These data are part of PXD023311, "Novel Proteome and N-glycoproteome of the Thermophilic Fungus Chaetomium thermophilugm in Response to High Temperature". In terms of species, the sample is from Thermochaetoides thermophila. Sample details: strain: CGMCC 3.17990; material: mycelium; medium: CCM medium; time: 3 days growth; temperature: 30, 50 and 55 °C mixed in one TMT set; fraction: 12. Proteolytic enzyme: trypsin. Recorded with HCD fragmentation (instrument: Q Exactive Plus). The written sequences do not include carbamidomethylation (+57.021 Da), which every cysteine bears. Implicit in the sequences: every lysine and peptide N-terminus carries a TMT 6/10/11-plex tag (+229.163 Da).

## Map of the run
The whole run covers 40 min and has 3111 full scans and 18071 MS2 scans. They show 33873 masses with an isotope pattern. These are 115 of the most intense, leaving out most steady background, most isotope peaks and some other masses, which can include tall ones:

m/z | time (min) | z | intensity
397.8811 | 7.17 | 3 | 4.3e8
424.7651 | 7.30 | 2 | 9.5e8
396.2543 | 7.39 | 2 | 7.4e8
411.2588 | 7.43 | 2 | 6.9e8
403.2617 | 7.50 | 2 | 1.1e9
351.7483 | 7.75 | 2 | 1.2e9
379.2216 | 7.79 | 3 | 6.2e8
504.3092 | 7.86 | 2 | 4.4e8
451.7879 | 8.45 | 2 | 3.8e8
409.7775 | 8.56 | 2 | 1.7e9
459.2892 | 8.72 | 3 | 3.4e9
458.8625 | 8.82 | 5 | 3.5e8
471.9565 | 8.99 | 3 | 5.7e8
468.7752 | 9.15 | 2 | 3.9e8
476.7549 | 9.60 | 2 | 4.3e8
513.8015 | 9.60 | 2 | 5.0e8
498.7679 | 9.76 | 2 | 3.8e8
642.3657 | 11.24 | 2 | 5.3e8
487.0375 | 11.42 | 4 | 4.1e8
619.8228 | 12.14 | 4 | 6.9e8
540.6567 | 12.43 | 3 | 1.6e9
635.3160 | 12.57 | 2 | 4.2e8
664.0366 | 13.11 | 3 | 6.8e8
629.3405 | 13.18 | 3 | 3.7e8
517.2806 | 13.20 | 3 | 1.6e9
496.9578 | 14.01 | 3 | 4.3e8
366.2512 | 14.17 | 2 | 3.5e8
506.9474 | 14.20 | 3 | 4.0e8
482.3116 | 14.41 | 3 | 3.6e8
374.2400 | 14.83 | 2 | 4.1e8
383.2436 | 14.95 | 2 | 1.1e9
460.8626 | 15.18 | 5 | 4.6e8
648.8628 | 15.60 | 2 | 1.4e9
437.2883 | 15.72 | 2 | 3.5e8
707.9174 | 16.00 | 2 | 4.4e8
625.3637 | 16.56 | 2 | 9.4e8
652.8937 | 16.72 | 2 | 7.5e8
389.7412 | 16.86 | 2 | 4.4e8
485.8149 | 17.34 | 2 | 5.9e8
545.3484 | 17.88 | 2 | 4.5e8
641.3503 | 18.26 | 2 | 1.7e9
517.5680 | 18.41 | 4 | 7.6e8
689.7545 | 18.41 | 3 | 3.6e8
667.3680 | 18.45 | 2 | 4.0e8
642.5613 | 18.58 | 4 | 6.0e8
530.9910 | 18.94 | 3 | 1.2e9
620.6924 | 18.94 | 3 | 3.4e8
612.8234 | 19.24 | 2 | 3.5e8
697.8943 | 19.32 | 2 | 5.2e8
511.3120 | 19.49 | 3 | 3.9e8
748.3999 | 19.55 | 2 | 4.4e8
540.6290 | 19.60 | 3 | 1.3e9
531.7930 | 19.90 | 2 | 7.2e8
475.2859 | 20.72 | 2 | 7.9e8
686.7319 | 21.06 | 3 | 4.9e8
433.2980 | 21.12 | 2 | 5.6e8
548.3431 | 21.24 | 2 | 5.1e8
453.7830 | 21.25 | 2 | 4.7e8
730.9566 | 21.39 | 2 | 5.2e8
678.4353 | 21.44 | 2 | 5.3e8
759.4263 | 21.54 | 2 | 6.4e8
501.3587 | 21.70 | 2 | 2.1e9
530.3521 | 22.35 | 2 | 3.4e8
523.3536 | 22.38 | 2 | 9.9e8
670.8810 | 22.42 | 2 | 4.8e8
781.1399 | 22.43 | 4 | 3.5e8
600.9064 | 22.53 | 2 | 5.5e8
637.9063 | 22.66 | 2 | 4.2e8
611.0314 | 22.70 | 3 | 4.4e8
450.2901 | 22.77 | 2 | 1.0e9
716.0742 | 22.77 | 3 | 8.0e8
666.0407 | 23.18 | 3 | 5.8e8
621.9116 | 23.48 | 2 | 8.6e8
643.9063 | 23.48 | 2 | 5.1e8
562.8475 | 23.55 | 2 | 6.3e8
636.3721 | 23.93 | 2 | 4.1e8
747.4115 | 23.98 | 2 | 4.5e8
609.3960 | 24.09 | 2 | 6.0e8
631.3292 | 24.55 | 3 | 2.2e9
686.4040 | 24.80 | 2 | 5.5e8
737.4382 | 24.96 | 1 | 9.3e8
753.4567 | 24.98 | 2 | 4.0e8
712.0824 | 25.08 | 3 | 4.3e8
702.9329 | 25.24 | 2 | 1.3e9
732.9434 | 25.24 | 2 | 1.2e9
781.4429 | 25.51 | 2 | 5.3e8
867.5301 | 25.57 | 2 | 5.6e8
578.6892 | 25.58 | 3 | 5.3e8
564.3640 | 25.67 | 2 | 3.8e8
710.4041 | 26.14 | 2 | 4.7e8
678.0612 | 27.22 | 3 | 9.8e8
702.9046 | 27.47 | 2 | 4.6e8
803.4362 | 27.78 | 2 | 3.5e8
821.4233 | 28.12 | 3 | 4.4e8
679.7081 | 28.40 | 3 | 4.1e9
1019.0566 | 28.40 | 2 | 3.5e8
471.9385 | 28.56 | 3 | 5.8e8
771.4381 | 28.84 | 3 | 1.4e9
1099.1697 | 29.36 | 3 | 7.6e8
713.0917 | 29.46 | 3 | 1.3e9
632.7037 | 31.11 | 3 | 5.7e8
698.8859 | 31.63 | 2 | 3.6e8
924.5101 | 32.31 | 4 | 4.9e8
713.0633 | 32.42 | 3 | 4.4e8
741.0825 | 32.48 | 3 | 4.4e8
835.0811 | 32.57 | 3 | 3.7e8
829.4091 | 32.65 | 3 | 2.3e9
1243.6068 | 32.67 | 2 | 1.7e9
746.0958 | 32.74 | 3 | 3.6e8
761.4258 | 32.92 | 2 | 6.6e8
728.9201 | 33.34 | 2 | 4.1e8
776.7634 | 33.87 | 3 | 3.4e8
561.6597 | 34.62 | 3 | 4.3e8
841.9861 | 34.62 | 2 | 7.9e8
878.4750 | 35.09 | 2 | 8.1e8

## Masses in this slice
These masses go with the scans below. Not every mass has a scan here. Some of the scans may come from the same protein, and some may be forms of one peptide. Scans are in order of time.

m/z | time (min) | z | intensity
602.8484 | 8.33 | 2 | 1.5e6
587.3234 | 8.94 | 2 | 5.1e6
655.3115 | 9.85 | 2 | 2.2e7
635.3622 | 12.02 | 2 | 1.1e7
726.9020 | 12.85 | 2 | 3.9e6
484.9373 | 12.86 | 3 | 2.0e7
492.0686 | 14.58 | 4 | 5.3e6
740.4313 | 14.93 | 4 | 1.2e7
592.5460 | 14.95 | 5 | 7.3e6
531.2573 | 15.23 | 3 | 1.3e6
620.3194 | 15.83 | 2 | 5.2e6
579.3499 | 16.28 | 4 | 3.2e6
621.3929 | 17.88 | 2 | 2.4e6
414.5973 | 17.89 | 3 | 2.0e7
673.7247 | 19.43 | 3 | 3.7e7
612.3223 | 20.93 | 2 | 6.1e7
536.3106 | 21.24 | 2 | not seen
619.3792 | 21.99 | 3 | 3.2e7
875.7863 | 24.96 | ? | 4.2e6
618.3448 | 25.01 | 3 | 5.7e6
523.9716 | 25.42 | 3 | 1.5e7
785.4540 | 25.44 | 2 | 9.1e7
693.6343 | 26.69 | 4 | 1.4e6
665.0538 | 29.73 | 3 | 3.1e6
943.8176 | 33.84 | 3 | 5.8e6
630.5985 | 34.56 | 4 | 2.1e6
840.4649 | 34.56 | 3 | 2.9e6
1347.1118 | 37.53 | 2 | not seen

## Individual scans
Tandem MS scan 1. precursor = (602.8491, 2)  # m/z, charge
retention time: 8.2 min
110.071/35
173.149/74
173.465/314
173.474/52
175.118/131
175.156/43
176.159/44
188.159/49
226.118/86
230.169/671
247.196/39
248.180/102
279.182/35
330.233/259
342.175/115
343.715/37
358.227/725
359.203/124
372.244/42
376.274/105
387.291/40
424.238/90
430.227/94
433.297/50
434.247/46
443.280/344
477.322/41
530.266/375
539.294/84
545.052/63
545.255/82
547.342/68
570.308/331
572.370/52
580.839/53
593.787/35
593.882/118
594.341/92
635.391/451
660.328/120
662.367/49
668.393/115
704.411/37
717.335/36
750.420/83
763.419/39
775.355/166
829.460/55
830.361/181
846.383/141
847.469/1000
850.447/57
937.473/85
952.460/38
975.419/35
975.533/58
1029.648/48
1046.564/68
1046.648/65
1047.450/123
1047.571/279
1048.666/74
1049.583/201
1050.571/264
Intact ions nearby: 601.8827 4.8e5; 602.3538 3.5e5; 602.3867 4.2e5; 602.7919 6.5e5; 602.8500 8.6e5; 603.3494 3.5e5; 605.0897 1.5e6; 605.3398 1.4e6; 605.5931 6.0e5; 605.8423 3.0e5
Proposed peptide: QPDGTTK [fairly confident, 90%]
From: NADH-cytochrome b5 reductase (CTHT_0022690, G0S4G1, Chaetomium thermophilum)
Peak labels: 230.169 [intact tag], 330.233 [a1], 358.227 [b1], 376.274 [y1], 424.238 [y6++], 477.322 [y2], 570.308 [b3], 594.341 [prec-NH3++], 635.391 [y4], 750.420 [y5], 829.460 [y6-H2O], 847.469 [y6]

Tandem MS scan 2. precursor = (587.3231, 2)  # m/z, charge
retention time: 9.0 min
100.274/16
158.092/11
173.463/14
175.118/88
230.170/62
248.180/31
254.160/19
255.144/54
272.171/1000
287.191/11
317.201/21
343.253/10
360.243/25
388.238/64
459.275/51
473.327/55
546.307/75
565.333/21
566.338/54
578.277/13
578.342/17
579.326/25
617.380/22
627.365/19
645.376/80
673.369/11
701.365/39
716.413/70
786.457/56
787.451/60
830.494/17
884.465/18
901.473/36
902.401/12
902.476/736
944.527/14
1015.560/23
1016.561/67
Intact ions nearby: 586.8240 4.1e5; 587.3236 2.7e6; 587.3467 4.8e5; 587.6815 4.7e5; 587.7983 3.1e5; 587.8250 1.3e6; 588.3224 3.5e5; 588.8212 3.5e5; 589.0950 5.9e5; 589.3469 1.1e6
Proposed peptide: SAASVAADPR [confident, 99%]
From: Kynureninase (BNA5, G0S6V5, Chaetomium thermophilum)
Peak labels: 158.092 [y1-NH3], 175.118 [y1], 230.170 [intact tag], 254.160 [y2-H2O], 255.144 [y2-NH3], 272.171 [y2], 317.201 [b1], 360.243 [a2], 388.238 [b2], 459.275 [b3], 546.307 [b4], 617.380 [a5], 627.365 [b5-H2O], 645.376 [b5], 716.413 [b6], 787.451 [b7], 884.465 [b8-H2O], 902.476 [b8]

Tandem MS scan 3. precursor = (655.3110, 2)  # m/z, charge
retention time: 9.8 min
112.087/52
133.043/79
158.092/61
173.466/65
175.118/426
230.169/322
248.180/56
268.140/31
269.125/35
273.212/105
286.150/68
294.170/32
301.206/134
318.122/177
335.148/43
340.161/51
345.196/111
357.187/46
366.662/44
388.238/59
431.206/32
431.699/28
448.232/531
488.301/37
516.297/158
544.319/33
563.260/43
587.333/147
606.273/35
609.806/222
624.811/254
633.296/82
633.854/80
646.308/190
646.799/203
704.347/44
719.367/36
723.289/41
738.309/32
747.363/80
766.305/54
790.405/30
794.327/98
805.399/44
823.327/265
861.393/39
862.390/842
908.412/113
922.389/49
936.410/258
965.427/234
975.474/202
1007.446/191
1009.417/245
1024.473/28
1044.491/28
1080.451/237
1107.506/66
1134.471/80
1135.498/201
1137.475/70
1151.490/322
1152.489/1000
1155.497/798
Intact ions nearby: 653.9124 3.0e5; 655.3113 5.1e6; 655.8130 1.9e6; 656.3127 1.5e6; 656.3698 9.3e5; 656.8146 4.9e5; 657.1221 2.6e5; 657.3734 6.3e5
Proposed peptide: ASQACDLCR [confident, 99%]
From: Zn(2)-C6 fungal-type domain-containing protein (CTHT_0050850, G0SD53, Chaetomium thermophilum)
Peak labels: 112.087 [immonium R-NH3], 133.043 [immonium C(cam)], 158.092 [y1-NH3], 175.118 [y1], 230.169 [intact tag], 273.212 [a1], 301.206 [b1], 318.122 [y2-NH3], 335.148 [y2], 388.238 [b2], 431.206 [y3-NH3], 448.232 [y3], 488.301 [a3], 516.297 [b3], 563.260 [y4], 587.333 [b4], 646.308 [prec-H2O++], 646.799 [prec-NH3++], 719.367 [a5], 723.289 [y5], 747.363 [b5], 794.327 [y6], 862.390 [b6], 922.389 [y7], 975.474 [b7], 1009.417 [y8], 1107.506 [a8], 1135.498 [b8]

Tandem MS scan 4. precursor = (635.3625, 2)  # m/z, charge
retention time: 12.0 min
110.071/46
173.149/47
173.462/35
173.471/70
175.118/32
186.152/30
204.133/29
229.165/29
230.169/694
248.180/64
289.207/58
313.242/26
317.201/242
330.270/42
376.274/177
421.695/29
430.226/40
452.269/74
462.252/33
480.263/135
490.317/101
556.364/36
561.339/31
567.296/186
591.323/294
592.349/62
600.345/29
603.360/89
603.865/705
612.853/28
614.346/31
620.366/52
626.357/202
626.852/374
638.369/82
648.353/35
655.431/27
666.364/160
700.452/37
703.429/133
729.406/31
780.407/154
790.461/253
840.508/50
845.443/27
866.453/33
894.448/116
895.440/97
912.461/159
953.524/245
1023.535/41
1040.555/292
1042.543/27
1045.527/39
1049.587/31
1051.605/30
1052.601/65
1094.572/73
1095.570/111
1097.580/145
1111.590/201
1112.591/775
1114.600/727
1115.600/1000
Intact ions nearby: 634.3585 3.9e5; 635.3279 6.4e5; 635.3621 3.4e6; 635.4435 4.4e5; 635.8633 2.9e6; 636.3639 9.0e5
Proposed peptide: SYSVNNK [confident, 99%]
From: RNA binding protein (CTHT_0023360, G0S4S5, Chaetomium thermophilum)
Peak labels: 230.169 [intact tag], 289.207 [a1], 317.201 [b1], 376.274 [y1], 452.269 [a2], 462.252 [b2-H2O], 480.263 [b2], 490.317 [y2], 567.296 [b3], 626.357 [prec-H2O++], 626.852 [prec-NH3++], 638.369 [a4], 648.353 [b4-H2O], 666.364 [b4], 703.429 [y4], 780.407 [b5], 790.461 [y5], 866.453 [a6], 894.448 [b6], 953.524 [y6]

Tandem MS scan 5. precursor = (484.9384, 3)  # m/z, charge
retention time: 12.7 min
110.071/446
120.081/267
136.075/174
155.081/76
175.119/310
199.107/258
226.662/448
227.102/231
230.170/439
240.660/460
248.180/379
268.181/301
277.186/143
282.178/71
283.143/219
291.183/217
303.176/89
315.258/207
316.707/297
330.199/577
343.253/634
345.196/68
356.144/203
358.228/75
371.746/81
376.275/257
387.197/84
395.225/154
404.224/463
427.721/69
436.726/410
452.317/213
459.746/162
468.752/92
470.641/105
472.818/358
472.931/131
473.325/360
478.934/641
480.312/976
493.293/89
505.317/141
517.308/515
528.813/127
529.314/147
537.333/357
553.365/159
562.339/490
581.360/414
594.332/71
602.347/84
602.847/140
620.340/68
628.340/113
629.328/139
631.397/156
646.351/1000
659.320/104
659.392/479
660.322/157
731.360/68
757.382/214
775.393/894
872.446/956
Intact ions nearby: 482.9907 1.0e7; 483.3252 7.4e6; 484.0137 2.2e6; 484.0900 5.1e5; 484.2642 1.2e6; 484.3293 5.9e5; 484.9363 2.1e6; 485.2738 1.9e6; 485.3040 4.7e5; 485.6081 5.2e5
Proposed peptide: LHTPEEITQR [confident, 99%]
From: Fatty acid hydroxylase domain-containing protein (CTHT_0070010, G0SHH2, Chaetomium thermophilum)
Peak labels: 110.071 [immonium H], 175.119 [y1], 199.107 [internal-TP], 227.102 [internal-PE], 230.170 [intact tag], 240.660 [b2++], 282.178 [b3-H2O++], 291.183 [b3++], 303.176 [y2], 315.258 [a1], 343.253 [b1], 356.144 [internal-PEE], 387.197 [y3-NH3], 395.225 [b5-H2O++], 404.224 [y3], 427.721 [y7-H2O++], 436.726 [y7++], 452.317 [a2], 459.746 [b6-H2O++], 468.752 [b6++], 478.934 [prec-H2O+++], 480.312 [b2], 517.308 [y4], 553.365 [a3], 581.360 [b3], 628.340 [y5-H2O], 629.328 [y5-NH3], 646.351 [y5], 757.382 [y6-H2O], 775.393 [y6], 872.446 [y7]

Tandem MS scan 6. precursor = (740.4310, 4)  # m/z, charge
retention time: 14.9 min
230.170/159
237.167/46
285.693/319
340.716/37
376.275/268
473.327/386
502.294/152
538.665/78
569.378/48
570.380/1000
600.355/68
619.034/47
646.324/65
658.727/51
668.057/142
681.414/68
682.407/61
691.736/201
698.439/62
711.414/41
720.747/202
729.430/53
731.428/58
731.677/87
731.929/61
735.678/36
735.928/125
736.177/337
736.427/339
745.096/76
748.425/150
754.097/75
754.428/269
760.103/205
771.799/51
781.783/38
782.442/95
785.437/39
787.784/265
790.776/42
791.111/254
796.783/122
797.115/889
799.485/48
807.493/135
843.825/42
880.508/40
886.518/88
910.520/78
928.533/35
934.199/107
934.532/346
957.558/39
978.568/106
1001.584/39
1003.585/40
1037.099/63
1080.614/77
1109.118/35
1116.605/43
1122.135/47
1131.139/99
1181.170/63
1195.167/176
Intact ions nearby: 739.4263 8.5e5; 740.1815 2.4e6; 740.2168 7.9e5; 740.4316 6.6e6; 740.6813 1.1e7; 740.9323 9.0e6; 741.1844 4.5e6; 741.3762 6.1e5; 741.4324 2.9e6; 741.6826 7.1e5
Proposed peptide: AESEKPVGKPGSFASTQPPK [confident, 99%]
From: Aminopeptidase-like protein (CTHT_0065300, G0SG74, Chaetomium thermophilum)
Peak labels: 230.170 [intact tag], 237.167 [y2++], 285.693 [y3++], 376.275 [y1], 473.327 [y2], 502.294 [b5++], 538.665 [b9+++], 570.380 [y3], 600.355 [b7++], 619.034 [b12+++], 646.324 [b4], 668.057 [b13+++], 681.414 [y4-NH3], 691.736 [b14+++], 698.439 [y4], 720.747 [b15+++], 735.928 [prec-H2O++++], 736.177 [prec-NH3++++], 736.427 [prec-NH3++++ isotope], 754.428 [b16+++], 771.799 [y16+++], 797.115 [b17+++], 799.485 [y5], 807.493 [b9++], 843.825 [y18+++], 880.508 [y13++], 886.518 [y6], 957.558 [y7], 978.568 [y15++], 1001.584 [b13++], 1003.585 [b5], 1037.099 [b14++], 1080.614 [b15++], 1122.135 [b16-H2O++], 1131.139 [b16++], 1195.167 [b17++]

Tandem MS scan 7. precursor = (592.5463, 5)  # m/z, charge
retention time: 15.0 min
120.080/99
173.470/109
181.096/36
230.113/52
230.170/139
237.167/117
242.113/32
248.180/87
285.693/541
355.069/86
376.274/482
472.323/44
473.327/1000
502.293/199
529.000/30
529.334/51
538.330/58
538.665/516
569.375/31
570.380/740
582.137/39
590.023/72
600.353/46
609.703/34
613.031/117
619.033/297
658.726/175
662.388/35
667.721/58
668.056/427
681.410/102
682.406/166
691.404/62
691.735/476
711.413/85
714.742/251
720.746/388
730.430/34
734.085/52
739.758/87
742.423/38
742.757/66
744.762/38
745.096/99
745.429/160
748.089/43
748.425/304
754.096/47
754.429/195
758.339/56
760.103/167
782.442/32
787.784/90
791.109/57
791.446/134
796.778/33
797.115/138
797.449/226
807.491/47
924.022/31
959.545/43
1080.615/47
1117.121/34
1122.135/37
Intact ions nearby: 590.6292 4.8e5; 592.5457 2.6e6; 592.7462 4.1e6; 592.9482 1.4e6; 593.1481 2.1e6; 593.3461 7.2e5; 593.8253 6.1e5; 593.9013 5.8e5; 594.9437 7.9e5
The same neutral mass as scan 6, at another charge and at about the same time. Shared peaks include scan 6's b15+++, b16+++, b17+++, y1, y2, y2++, y3 and y3++.
Proposed peptide: AESEKPVGKPGSFASTQPPK [confident, 99%]
From: Aminopeptidase-like protein (CTHT_0065300, G0SG74, Chaetomium thermophilum)
Peak labels: 120.080 [immonium F], 230.113 [internal-TQ], 230.170 [intact tag], 237.167 [y2++], 242.113 [internal-PGS], 285.693 [y3++], 376.274 [y1], 473.327 [y2], 502.293 [b5++], 538.665 [b9+++], 570.380 [y3], 590.023 [b11+++], 600.353 [b7++], 619.033 [b12+++], 668.056 [b13+++], 681.410 [y4-NH3], 691.735 [b14+++], 720.746 [b15+++], 754.429 [b16+++], 797.115 [b17+++], 797.449 [b17+++ isotope], 807.491 [b9++], 1080.615 [b15++], 1122.135 [b16-H2O++]

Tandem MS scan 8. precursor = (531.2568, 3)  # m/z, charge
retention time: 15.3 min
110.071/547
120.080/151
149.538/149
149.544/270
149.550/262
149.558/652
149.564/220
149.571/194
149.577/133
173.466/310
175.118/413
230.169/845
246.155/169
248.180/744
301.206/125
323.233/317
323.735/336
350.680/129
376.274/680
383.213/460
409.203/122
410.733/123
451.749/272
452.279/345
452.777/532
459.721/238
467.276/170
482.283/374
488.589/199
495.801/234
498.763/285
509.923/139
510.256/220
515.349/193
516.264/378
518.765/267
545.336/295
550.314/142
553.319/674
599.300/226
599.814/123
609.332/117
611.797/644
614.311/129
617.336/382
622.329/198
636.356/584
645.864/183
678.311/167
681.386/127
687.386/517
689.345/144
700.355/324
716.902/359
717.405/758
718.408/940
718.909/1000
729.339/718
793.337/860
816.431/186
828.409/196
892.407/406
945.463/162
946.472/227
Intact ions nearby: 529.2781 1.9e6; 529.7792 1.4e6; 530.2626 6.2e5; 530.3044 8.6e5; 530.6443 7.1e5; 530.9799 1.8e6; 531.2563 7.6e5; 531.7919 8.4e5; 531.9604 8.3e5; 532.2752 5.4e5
Proposed peptide: M[Oxidation]WDDVM[Oxidation]AVHAR [confident, 99%]
From: Peroxisomal hydratase-dehydrogenase-epimerase (CTHT_0039010, G0S3V4, Chaetomium thermophilum)
Peak labels: 110.071 [immonium H], 175.118 [y1], 230.169 [intact tag], 246.155 [y2], 350.680 [y6++], 383.213 [y3], 482.283 [y4], 509.923 [prec-CH4SO+++], 510.256 [prec-CH4SO+++ isotope], 553.319 [y5], 614.311 [b3-CH4SO], 636.356 [y6-CH4SO], 678.311 [b3], 700.355 [y6], 729.339 [b4-CH4SO], 793.337 [b4], 828.409 [b5-CH4SO], 892.407 [b5]

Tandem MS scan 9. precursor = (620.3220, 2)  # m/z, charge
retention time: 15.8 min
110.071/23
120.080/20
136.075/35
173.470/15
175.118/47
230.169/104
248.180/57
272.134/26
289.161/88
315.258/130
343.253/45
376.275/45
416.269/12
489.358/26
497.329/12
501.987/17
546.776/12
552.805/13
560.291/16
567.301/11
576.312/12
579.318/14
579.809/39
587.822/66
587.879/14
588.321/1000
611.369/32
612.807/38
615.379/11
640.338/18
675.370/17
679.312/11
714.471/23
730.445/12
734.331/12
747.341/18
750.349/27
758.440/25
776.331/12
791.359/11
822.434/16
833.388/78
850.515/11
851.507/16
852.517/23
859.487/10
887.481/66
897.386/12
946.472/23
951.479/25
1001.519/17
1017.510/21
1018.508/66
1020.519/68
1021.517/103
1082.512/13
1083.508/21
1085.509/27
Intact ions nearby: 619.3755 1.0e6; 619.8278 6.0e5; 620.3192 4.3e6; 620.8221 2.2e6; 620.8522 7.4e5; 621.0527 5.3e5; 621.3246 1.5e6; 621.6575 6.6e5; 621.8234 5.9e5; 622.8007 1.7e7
Proposed peptide: IM[Oxidation]ANFENR [confident, 99%]
From: Peroxisomal hydratase-dehydrogenase-epimerase (CTHT_0039010, G0S3V4, Chaetomium thermophilum)
Peak labels: 120.080 [immonium F], 175.118 [y1], 230.169 [intact tag], 272.134 [y2-NH3], 289.161 [y2], 315.258 [a1], 343.253 [b1], 497.329 [b3-CH4SO], 588.321 [prec-CH4SO++], 611.369 [b4-CH4SO], 675.370 [b4], 679.312 [y5], 750.349 [y6], 758.440 [b5-CH4SO], 822.434 [b5], 833.388 [y7-CH4SO], 887.481 [b6-CH4SO], 897.386 [y7], 951.479 [b6], 1001.519 [b7-CH4SO]

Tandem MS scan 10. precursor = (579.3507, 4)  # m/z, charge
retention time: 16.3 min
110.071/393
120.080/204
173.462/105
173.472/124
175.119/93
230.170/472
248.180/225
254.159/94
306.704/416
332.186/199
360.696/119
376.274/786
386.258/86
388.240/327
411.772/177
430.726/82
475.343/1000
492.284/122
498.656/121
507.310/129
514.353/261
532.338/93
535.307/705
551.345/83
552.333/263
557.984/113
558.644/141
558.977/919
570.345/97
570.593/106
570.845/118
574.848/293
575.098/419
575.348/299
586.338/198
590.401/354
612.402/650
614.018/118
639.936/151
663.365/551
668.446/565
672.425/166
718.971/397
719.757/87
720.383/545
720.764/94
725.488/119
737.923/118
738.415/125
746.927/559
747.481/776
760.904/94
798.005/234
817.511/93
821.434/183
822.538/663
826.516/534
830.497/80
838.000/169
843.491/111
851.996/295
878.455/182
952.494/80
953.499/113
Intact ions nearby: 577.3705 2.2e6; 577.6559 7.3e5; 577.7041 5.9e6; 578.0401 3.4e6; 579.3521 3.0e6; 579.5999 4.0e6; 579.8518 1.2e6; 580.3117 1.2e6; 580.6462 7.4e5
Proposed peptide: ASFQGTGTGVKPIHVK [confident, 99%]
From: Zn(2)-C6 fungal-type domain-containing protein (CTHT_0050850, G0SD53, Chaetomium thermophilum)
Peak labels: 110.071 [immonium H], 120.080 [immonium F], 230.170 [intact tag], 306.704 [y3++], 376.274 [y1], 388.240 [b2], 411.772 [y5++], 475.343 [y2], 498.656 [y10+++], 507.310 [a3], 514.353 [internal-GVK], 532.338 [y11+++], 535.307 [b3], 551.345 [y12+++], 574.848 [prec-H2O++++], 575.098 [prec-NH3++++], 575.348 [prec-NH3++++ isotope], 590.401 [y6++], 612.402 [y3], 614.018 [b14+++], 639.936 [y7++], 663.365 [b4], 668.446 [y8++], 718.971 [y9++], 720.383 [b5], 725.488 [y4], 737.923 [b11-H2O++], 738.415 [b11-NH3++], 746.927 [b11++], 747.481 [y10++], 798.005 [y11++], 817.511 [y12-H2O++], 821.434 [b6], 822.538 [y5], 826.516 [y12++], 843.491 [b13-NH3++], 851.996 [b13++], 878.455 [b7]

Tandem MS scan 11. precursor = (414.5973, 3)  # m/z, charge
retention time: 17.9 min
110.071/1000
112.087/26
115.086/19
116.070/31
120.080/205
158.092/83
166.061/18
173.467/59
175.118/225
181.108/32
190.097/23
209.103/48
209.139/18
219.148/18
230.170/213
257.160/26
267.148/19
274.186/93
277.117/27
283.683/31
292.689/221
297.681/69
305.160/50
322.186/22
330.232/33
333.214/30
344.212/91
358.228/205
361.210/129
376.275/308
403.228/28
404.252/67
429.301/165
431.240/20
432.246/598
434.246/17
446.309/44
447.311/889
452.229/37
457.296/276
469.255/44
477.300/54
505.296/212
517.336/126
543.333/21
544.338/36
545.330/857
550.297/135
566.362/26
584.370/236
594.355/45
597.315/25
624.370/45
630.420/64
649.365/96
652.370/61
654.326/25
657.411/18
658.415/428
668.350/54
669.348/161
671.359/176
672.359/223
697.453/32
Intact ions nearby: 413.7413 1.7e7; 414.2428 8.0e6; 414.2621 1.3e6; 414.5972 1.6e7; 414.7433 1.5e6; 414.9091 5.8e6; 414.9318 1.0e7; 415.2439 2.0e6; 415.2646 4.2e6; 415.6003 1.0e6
Proposed peptide: MALLHAK [confident, 99%]
From: Aminopeptidase-like protein (CTHT_0065300, G0SG74, Chaetomium thermophilum)
Peak labels: 110.071 [immonium H], 181.108 [internal-HA-CO], 209.103 [internal-HA], 230.170 [intact tag], 292.689 [y3++], 322.186 [internal-LHA], 333.214 [a1], 361.210 [b1], 376.275 [y1], 404.252 [a2], 429.301 [y2-H2O], 432.246 [b2], 447.311 [y2], 517.336 [a3], 545.330 [b3], 566.362 [y3-H2O], 584.370 [y3], 630.420 [a4], 658.415 [b4], 697.453 [y4]

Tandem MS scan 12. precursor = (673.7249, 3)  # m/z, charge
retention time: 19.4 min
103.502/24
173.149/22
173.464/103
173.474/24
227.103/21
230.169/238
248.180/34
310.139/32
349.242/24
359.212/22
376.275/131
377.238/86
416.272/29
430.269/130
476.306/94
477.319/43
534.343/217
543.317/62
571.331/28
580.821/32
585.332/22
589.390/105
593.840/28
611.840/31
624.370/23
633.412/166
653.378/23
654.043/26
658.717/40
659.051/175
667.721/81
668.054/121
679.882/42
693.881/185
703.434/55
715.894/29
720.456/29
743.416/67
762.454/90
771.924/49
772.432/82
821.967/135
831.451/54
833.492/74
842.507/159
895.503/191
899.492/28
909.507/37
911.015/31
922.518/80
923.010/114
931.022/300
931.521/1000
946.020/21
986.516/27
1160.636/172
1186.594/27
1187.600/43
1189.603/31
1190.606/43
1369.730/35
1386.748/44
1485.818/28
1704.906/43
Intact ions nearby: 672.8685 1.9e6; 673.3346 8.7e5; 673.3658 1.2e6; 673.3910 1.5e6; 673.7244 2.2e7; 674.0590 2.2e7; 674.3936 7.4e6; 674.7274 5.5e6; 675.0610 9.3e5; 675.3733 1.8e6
Proposed peptide: FVLNRPETAEVGTK [confident, 99%]
From: Zn(2)-C6 fungal-type domain-containing protein (CTHT_0050850, G0SD53, Chaetomium thermophilum)
Peak labels: 227.103 [internal-PE], 230.169 [intact tag], 349.242 [a1], 376.275 [y1], 377.238 [b1], 430.269 [b5++], 476.306 [b2], 477.319 [y2], 534.343 [y3], 543.317 [b7++], 580.821 [y9++], 585.332 [b8-NH3++], 589.390 [b3], 593.840 [b8++], 633.412 [y4], 667.721 [prec-H2O+++], 668.054 [prec-NH3+++], 693.881 [b10++], 703.434 [b4], 715.894 [y11++], 743.416 [b11++], 762.454 [y5], 771.924 [b12++], 772.432 [y12++], 821.967 [y13++], 833.492 [y6], 842.507 [b5-NH3], 1160.636 [y9], 1369.730 [b10-NH3], 1386.748 [b10], 1485.818 [b11]

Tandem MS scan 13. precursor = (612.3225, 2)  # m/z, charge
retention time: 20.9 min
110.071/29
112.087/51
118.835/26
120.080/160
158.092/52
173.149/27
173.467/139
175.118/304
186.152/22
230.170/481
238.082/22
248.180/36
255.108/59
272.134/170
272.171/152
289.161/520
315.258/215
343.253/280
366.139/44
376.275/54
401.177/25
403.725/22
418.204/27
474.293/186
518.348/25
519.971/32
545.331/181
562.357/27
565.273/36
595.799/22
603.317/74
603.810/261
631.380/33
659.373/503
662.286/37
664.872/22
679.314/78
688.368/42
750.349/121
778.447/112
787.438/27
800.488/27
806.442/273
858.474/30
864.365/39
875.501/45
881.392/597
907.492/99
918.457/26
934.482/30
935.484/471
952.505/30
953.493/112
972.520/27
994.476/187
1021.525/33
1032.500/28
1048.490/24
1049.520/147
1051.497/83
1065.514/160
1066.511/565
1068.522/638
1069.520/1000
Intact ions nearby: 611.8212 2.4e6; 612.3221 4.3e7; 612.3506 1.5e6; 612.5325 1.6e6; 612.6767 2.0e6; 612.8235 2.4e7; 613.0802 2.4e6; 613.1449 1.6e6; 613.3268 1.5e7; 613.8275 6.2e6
Relative to scan 9, this peptide measures about 16.00 Da lighter. Shared peaks include scan 9's b1, y1, y2, y5 and y6. Shifted by that mass: scan 9's b4 to 659.373, b5 to 806.442, b6 to 935.484, y7 to 881.392.
Proposed peptide: IMANFENR [confident, 99%]
From: Peroxisomal hydratase-dehydrogenase-epimerase (CTHT_0039010, G0S3V4, Chaetomium thermophilum)
Peak labels: 112.087 [immonium R-NH3], 120.080 [immonium F], 158.092 [y1-NH3], 175.118 [y1], 230.170 [intact tag], 272.134 [y2-NH3], 289.161 [y2], 315.258 [a1], 343.253 [b1], 401.177 [y3-NH3], 418.204 [y3], 474.293 [b2], 545.331 [b3], 565.273 [y4], 603.317 [prec-H2O++], 603.810 [prec-NH3++], 631.380 [a4], 659.373 [b4], 662.286 [y5-NH3], 679.314 [y5], 750.349 [y6], 778.447 [a5], 806.442 [b5], 864.365 [y7-NH3], 881.392 [y7], 907.492 [a6], 918.457 [b6-NH3], 935.484 [b6], 1021.525 [a7], 1032.500 [b7-NH3], 1049.520 [b7]

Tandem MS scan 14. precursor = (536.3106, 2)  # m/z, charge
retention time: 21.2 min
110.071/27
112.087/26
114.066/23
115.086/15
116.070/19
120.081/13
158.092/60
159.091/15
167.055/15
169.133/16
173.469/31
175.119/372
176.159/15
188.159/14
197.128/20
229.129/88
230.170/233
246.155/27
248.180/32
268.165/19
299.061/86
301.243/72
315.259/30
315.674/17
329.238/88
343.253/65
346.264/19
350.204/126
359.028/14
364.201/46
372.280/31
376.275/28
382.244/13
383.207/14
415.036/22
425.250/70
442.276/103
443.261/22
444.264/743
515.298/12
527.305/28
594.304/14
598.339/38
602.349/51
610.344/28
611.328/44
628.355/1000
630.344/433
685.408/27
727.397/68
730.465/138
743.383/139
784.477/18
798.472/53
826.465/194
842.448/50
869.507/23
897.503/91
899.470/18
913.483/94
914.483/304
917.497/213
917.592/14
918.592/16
Proposed peptide: VDWPVAR [confident, 99%]
From: Aminopeptidase-like protein (CTHT_0065300, G0SG74, Chaetomium thermophilum)
Peak labels: 112.087 [immonium R-NH3], 158.092 [y1-NH3], 159.091 [immonium W], 169.133 [internal-PV-CO], 175.119 [y1], 197.128 [internal-PV], 229.129 [y2-NH3], 230.170 [intact tag], 246.155 [y2], 268.165 [internal-PVA], 301.243 [a1], 329.238 [b1], 383.207 [internal-WPV], 425.250 [y4-NH3], 442.276 [y4], 444.264 [b2], 527.305 [prec-H2O++], 602.349 [a3], 611.328 [y5-NH3], 628.355 [y5], 630.344 [b3], 727.397 [b4], 743.383 [y6], 798.472 [a5], 826.465 [b5], 869.507 [a6], 897.503 [b6]

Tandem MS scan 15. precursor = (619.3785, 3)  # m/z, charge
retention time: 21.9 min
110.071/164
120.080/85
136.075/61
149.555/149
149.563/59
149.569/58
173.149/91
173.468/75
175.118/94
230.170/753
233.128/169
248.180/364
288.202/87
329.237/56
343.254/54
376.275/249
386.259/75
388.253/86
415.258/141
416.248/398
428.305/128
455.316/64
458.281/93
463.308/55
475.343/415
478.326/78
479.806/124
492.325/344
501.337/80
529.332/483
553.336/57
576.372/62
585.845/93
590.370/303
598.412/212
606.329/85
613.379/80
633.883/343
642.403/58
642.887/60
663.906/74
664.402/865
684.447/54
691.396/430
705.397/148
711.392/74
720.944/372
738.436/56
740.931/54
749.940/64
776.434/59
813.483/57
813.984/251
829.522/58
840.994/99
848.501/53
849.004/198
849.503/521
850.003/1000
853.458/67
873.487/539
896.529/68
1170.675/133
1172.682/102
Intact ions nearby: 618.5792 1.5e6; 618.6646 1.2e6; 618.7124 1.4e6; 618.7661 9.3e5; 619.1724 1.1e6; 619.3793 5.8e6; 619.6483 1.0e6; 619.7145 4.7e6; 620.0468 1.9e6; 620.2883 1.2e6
Proposed peptide: WLPKPADDVK [confident, 99%]
From: NADH-cytochrome b5 reductase (CTHT_0022690, G0S4G1, Chaetomium thermophilum)
Peak labels: 230.170 [intact tag], 376.275 [y1], 388.253 [a1], 416.248 [b1], 455.316 [internal-PK], 475.343 [y2], 492.325 [b4++], 501.337 [a2], 529.332 [b2], 576.372 [b6++], 590.370 [y3], 613.379 [prec-H2O+++], 633.883 [b7++], 664.402 [y8++], 691.396 [b8++], 705.397 [y4], 720.944 [y9++], 738.436 [internal-PKPAD], 740.931 [b9++], 776.434 [y5], 853.458 [internal-PKPADD], 873.487 [y6]

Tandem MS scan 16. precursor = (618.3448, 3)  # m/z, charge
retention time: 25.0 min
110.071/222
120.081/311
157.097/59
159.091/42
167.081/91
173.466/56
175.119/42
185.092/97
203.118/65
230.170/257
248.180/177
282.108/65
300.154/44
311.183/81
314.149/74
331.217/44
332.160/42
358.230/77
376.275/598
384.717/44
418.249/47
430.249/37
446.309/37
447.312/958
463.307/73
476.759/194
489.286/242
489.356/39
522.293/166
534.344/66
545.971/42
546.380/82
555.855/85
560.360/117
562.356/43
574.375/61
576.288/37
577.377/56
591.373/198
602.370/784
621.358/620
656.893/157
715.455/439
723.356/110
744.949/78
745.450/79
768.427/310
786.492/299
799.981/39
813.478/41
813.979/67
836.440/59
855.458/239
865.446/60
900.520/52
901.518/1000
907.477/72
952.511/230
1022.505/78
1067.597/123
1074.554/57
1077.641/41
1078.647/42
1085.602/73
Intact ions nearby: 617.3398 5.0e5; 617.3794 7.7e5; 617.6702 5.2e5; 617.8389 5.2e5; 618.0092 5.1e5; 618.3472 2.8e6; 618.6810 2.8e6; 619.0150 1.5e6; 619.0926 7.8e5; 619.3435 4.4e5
Proposed peptide: no peptide assigned

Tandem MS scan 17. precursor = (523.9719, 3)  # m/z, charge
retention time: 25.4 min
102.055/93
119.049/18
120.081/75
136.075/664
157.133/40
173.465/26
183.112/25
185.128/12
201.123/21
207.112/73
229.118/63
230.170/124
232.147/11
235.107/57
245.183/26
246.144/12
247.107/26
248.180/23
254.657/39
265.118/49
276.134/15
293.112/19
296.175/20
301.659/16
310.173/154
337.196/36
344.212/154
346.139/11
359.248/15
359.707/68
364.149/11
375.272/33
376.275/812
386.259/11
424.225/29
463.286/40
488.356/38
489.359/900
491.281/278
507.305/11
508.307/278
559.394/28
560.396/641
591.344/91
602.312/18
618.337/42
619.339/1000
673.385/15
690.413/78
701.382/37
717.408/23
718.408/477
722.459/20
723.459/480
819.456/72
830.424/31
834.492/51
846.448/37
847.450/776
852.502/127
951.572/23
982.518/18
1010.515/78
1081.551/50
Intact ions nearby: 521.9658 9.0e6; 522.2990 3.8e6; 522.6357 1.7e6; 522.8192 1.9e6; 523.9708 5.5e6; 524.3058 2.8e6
Proposed peptide: NFQVEYALK [confident, 99%]
From: Proteasome subunit alpha type (CTHT_0059300, G0SD84, Chaetomium thermophilum)
Peak labels: 102.055 [immonium E], 120.081 [immonium F], 136.075 [immonium Y], 157.133 [internal-AL-CO], 185.128 [internal-AL], 201.123 [internal-VE-CO], 207.112 [internal-YA-CO], 229.118 [internal-VE], 230.170 [intact tag], 235.107 [internal-YA], 245.183 [y2++], 265.118 [internal-EY-CO], 276.134 [internal-FQ], 293.112 [internal-EY], 344.212 [b1], 346.139 [internal-EYA-H2O], 359.248 [y1-NH3], 364.149 [internal-EYA], 376.275 [y1], 463.286 [a2], 489.359 [y2], 491.281 [b2], 560.396 [y3], 591.344 [a3], 602.312 [b3-NH3], 619.339 [b3], 690.413 [a4], 701.382 [b4-NH3], 718.408 [b4], 723.459 [y4], 819.456 [a5], 830.424 [b5-NH3], 834.492 [y5-H2O], 847.450 [b5], 852.502 [y5], 951.572 [y6], 982.518 [a6], 1010.515 [b6], 1081.551 [b7]

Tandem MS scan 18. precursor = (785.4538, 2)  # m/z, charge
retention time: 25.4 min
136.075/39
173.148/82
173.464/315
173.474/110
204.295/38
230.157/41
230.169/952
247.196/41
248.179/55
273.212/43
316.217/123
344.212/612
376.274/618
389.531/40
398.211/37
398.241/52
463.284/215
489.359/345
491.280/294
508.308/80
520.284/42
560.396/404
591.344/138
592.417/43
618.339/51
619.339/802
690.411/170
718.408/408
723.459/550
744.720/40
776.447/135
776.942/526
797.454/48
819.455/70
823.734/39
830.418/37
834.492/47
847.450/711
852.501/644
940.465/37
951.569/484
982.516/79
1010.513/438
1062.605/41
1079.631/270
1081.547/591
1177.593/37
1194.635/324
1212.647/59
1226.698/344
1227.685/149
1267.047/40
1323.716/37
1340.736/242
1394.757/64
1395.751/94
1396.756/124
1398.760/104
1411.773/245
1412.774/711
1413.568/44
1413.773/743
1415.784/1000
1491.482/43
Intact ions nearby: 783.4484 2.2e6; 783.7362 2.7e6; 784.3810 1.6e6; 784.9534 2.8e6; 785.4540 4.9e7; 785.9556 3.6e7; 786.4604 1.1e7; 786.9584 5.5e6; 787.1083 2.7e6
Same neutral mass as scan 17, in a different charge state and at about the same time. Recurring here: scan 17's b6, b7, y1, y2, y3, y4, y5 and y6.
Proposed peptide: NFQVEYALK [confident, 99%]
From: Proteasome subunit alpha type (CTHT_0059300, G0SD84, Chaetomium thermophilum)
Peak labels: 136.075 [immonium Y], 230.169 [intact tag], 316.217 [a1], 344.212 [b1], 376.274 [y1], 463.284 [a2], 489.359 [y2], 491.280 [b2], 560.396 [y3], 591.344 [a3], 619.339 [b3], 690.411 [a4], 718.408 [b4], 723.459 [y4], 776.447 [prec-H2O++], 776.942 [prec-NH3++], 819.455 [a5], 830.418 [b5-NH3], 834.492 [y5-H2O], 847.450 [b5], 852.501 [y5], 951.569 [y6], 982.516 [a6], 1010.513 [b6], 1062.605 [y7-NH3], 1079.631 [y7], 1081.547 [b7], 1194.635 [b8], 1226.698 [y8]

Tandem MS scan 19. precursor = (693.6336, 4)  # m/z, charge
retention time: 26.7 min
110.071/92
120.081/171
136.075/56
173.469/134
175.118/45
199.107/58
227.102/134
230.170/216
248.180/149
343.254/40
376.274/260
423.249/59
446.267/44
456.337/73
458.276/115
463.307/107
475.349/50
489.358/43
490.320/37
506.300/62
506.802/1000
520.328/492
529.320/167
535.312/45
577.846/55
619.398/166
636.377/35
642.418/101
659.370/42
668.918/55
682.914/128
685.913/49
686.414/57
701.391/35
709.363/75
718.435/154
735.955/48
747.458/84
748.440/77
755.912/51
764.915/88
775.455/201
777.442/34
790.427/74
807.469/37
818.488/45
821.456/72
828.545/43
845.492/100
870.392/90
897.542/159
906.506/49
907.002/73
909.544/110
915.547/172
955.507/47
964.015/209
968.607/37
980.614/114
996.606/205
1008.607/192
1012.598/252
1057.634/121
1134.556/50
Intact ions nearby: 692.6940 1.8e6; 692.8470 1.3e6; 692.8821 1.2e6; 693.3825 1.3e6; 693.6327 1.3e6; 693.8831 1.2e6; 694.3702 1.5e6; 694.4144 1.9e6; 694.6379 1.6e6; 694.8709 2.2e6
Proposed peptide: HKWFPPLANFDDPEVGSK [confident, 99%]
From: Serum paraoxonase/arylesterase-like protein (CTHT_0068650, G0SH45, Chaetomium thermophilum)
Peak labels: 110.071 [immonium H], 120.081 [immonium F], 230.170 [intact tag], 376.274 [y1], 423.249 [y6++], 463.307 [y2], 520.328 [y3], 529.320 [b4++], 577.846 [b5++], 619.398 [y4], 682.914 [b7++], 718.435 [b8++], 748.440 [y5], 775.455 [b9++], 845.492 [y6], 906.506 [b11++], 907.002 [b11++ isotope], 955.507 [b12-NH3++], 964.015 [b12++], 1057.634 [b4]

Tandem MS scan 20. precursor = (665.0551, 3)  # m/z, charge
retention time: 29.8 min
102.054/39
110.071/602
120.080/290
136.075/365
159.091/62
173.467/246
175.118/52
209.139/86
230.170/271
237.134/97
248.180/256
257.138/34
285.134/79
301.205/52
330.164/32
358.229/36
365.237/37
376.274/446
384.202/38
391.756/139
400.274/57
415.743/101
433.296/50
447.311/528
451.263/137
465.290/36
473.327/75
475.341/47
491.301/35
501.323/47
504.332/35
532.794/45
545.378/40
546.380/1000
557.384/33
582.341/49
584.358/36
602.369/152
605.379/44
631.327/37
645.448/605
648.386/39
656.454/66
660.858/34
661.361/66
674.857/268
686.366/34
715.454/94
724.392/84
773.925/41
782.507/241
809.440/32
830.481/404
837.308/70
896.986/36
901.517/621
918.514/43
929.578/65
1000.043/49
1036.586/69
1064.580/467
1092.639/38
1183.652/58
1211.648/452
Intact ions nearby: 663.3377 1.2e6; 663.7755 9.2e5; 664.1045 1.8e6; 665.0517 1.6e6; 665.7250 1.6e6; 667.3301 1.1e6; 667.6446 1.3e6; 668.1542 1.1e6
Proposed peptide: AVTTIDAYFHVVAK [confident, 99%]
From: Metalloprotease MEP1-like protein (CTHT_0064060, G0SEK4, Chaetomium thermophilum)
Peak labels: 110.071 [immonium H], 120.080 [immonium F], 136.075 [immonium Y], 209.139 [internal-HV-CO], 230.170 [intact tag], 237.134 [internal-HV], 257.138 [internal-FH-CO], 285.134 [internal-FH], 301.205 [b1], 330.164 [internal-TID], 376.274 [y1], 384.202 [internal-FHV], 391.756 [y5++], 400.274 [b2], 447.311 [y2], 465.290 [y6++], 473.327 [a3], 501.323 [b3], 546.380 [y3], 582.341 [y8++], 584.358 [b4-H2O], 602.369 [b4], 645.448 [y4], 674.857 [b10++], 715.454 [b5], 724.392 [b11++], 773.925 [b12++], 782.507 [y5], 809.440 [b13++], 830.481 [b6], 901.517 [b7], 929.578 [y6], 1036.586 [a8], 1064.580 [b8], 1092.639 [y7], 1183.652 [a9], 1211.648 [b9]

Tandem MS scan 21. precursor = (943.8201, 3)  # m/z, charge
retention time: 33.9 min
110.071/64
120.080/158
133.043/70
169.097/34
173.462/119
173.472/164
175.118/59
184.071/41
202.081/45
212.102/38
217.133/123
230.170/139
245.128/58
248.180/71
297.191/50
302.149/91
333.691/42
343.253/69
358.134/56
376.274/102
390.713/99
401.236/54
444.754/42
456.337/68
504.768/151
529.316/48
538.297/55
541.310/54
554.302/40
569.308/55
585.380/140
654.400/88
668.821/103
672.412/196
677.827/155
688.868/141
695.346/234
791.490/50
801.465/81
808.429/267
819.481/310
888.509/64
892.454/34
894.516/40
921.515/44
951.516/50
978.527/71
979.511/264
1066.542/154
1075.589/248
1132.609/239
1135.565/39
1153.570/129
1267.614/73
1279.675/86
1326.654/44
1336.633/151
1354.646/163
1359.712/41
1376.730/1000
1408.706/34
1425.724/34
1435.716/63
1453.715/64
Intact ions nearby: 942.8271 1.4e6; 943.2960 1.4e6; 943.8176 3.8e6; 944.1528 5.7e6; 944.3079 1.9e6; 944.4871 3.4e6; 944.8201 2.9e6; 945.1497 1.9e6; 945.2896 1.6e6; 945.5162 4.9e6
Proposed peptide: ILESFCSSNSVPFGPGILGQTYAR [confident, 99%]
From: Aminopeptidase-like protein (CTHT_0065300, G0SG74, Chaetomium thermophilum)
Peak labels: 120.080 [immonium F], 133.043 [immonium C(cam)], 175.118 [y1], 184.071 [internal-SN-H2O], 202.081 [internal-SN], 212.102 [internal-GPG], 217.133 [internal-PF-CO], 230.170 [intact tag], 245.128 [internal-PF], 302.149 [internal-PFG], 343.253 [b1], 456.337 [b2], 538.297 [y10++], 569.308 [internal-PFGPGI], 585.380 [b3], 654.400 [b4-H2O], 672.412 [b4], 688.868 [y13++], 695.346 [y6], 791.490 [a5], 801.465 [b5-H2O], 808.429 [y7], 819.481 [b5], 921.515 [y8], 951.516 [a6], 978.527 [y9], 979.511 [b6], 1066.542 [b7], 1075.589 [y10], 1132.609 [y11], 1135.565 [b8-H2O], 1153.570 [b8], 1267.614 [b9], 1279.675 [y12], 1326.654 [a10], 1336.633 [b10-H2O], 1354.646 [b10], 1359.712 [y13-NH3], 1376.730 [y13], 1425.724 [a11], 1435.716 [b11-H2O], 1453.715 [b11]

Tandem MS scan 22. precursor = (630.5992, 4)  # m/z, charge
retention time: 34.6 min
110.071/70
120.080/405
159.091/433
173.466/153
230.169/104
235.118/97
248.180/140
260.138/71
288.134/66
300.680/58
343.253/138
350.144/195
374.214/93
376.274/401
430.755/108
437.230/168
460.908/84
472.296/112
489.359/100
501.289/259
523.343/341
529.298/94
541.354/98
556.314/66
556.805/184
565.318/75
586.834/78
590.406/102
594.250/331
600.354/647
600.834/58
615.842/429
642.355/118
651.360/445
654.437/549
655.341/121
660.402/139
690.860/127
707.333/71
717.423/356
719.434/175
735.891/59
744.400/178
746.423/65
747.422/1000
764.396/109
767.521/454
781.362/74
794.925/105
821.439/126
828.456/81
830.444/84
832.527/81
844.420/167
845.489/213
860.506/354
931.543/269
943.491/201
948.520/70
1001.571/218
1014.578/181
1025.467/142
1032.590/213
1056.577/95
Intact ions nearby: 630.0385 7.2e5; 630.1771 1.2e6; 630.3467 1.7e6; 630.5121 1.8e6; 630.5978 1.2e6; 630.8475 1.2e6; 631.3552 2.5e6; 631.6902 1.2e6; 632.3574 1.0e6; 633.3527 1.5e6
Proposed peptide: IEQFLATWATQGVQGHFK [confident, 99%]
From: Kynureninase (BNA5, G0S6V5, Chaetomium thermophilum)
Peak labels: 110.071 [immonium H], 120.080 [immonium F], 159.091 [immonium W], 230.169 [intact tag], 260.138 [internal-TW-CO], 288.134 [internal-TW], 343.253 [b1], 376.274 [y1], 472.296 [b2], 501.289 [y7++], 523.343 [y2], 556.805 [y8-NH3++], 565.318 [y8++], 600.354 [b3], 615.842 [y9++], 642.355 [y10-H2O++], 651.360 [y10++], 660.402 [y3], 717.423 [y4], 735.891 [y11-NH3++], 744.400 [y11++], 747.422 [b4], 794.925 [y12++], 821.439 [y13-H2O++], 828.456 [y5-NH3], 830.444 [y13++], 845.489 [y5], 860.506 [b5], 931.543 [b6], 1001.571 [y7], 1014.578 [b7-H2O], 1032.590 [b7]

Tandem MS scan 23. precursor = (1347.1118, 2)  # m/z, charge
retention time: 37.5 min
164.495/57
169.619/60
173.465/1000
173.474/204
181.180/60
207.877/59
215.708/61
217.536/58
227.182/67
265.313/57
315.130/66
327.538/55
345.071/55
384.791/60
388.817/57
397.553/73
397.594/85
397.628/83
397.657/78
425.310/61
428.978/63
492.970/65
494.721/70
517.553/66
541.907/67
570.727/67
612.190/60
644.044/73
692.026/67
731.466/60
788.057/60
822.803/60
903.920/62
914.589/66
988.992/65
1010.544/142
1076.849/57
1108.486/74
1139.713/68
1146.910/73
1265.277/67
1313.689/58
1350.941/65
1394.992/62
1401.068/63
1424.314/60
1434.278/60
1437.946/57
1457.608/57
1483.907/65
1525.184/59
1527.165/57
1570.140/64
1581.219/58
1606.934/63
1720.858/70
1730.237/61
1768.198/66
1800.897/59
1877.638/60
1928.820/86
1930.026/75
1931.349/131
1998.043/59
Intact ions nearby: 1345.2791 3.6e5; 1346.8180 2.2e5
Proposed peptide: unknown

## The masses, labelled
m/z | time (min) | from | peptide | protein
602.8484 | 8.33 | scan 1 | QPDGTTK | NADH-cytochrome b5 reductase (G0S4G1)
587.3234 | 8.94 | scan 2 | SAASVAADPR | BNA5
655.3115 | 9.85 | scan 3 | ASQACDLCR | Zn(2)-C6 fungal-type domain-containing protein (G0SD53)
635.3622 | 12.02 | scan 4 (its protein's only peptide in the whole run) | SYSVNNK | RNA binding protein (G0S4S5) (rests on one peptide)
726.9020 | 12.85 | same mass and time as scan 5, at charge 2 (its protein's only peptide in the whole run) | LHTPEEITQR | Fatty acid hydroxylase domain-containing protein (G0SHH2) (rests on one peptide)
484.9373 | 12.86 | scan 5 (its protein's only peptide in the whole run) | LHTPEEITQR | Fatty acid hydroxylase domain-containing protein (G0SHH2) (rests on one peptide)
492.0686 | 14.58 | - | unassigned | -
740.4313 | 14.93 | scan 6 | AESEKPVGKPGSFASTQPPK | Aminopeptidase-like protein (G0SG74)
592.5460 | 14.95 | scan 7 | AESEKPVGKPGSFASTQPPK | Aminopeptidase-like protein (G0SG74)
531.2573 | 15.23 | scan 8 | M[Oxidation]WDDVM[Oxidation]AVHAR | Peroxisomal hydratase-dehydrogenase-epimerase (G0S3V4)
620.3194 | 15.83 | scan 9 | IM[Oxidation]ANFENR | Peroxisomal hydratase-dehydrogenase-epimerase (G0S3V4)
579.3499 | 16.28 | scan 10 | ASFQGTGTGVKPIHVK | Zn(2)-C6 fungal-type domain-containing protein (G0SD53)
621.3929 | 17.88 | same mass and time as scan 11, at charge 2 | MALLHAK | Aminopeptidase-like protein (G0SG74)
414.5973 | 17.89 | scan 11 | MALLHAK | Aminopeptidase-like protein (G0SG74)
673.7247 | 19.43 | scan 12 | FVLNRPETAEVGTK | Zn(2)-C6 fungal-type domain-containing protein (G0SD53)
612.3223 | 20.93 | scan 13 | IMANFENR | Peroxisomal hydratase-dehydrogenase-epimerase (G0S3V4)
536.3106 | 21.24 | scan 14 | VDWPVAR | Aminopeptidase-like protein (G0SG74)
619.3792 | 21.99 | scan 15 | WLPKPADDVK | NADH-cytochrome b5 reductase (G0S4G1)
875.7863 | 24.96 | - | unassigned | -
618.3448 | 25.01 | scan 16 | unassigned | -
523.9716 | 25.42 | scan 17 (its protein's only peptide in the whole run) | NFQVEYALK | Proteasome subunit alpha type (G0SD84) (rests on one peptide)
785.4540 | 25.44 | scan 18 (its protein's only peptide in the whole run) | NFQVEYALK | Proteasome subunit alpha type (G0SD84) (rests on one peptide)
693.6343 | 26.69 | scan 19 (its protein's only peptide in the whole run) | HKWFPPLANFDDPEVGSK | Serum paraoxonase/arylesterase-like protein (G0SH45) (rests on one peptide)
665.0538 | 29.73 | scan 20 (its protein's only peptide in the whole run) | AVTTIDAYFHVVAK | Metalloprotease MEP1-like protein (G0SEK4) (rests on one peptide)
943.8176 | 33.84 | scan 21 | ILESFCSSNSVPFGPGILGQTYAR | Aminopeptidase-like protein (G0SG74)
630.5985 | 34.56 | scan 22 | IEQFLATWATQGVQGHFK | BNA5
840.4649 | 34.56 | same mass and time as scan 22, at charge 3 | IEQFLATWATQGVQGHFK | BNA5
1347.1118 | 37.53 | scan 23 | unassigned | -

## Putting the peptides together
- Scans 1 and 15: 2 peptides of NADH-cytochrome b5 reductase (CTHT_0022690, G0S4G1, Chaetomium thermophilum). These scans cover residues 108-114 and 263-272 of its 310 residues.
- Scans 2 and 22: 2 peptides of Kynureninase (BNA5, G0S6V5, Chaetomium thermophilum). These scans cover residues 4-13 and 84-101 of its 476 residues.
- Scans 3, 10 and 12: 3 peptides of Zn(2)-C6 fungal-type domain-containing protein (CTHT_0050850, G0SD53, Chaetomium thermophilum). These scans cover residues 215-223, 542-555 and 659-674 of its 1236 residues.
- Scans 6, 7, 11, 14 and 21: 4 peptides of Aminopeptidase-like protein (CTHT_0065300, G0SG74, Chaetomium thermophilum). These scans cover residues 197-203, 241-260, 316-322 and 361-384 of its 519 residues.
- Scans 8, 9 and 13: 2 peptides of Peroxisomal hydratase-dehydrogenase-epimerase (CTHT_0039010, G0S3V4, Chaetomium thermophilum). These scans cover residues 408-418 and 590-597 of its 892 residues.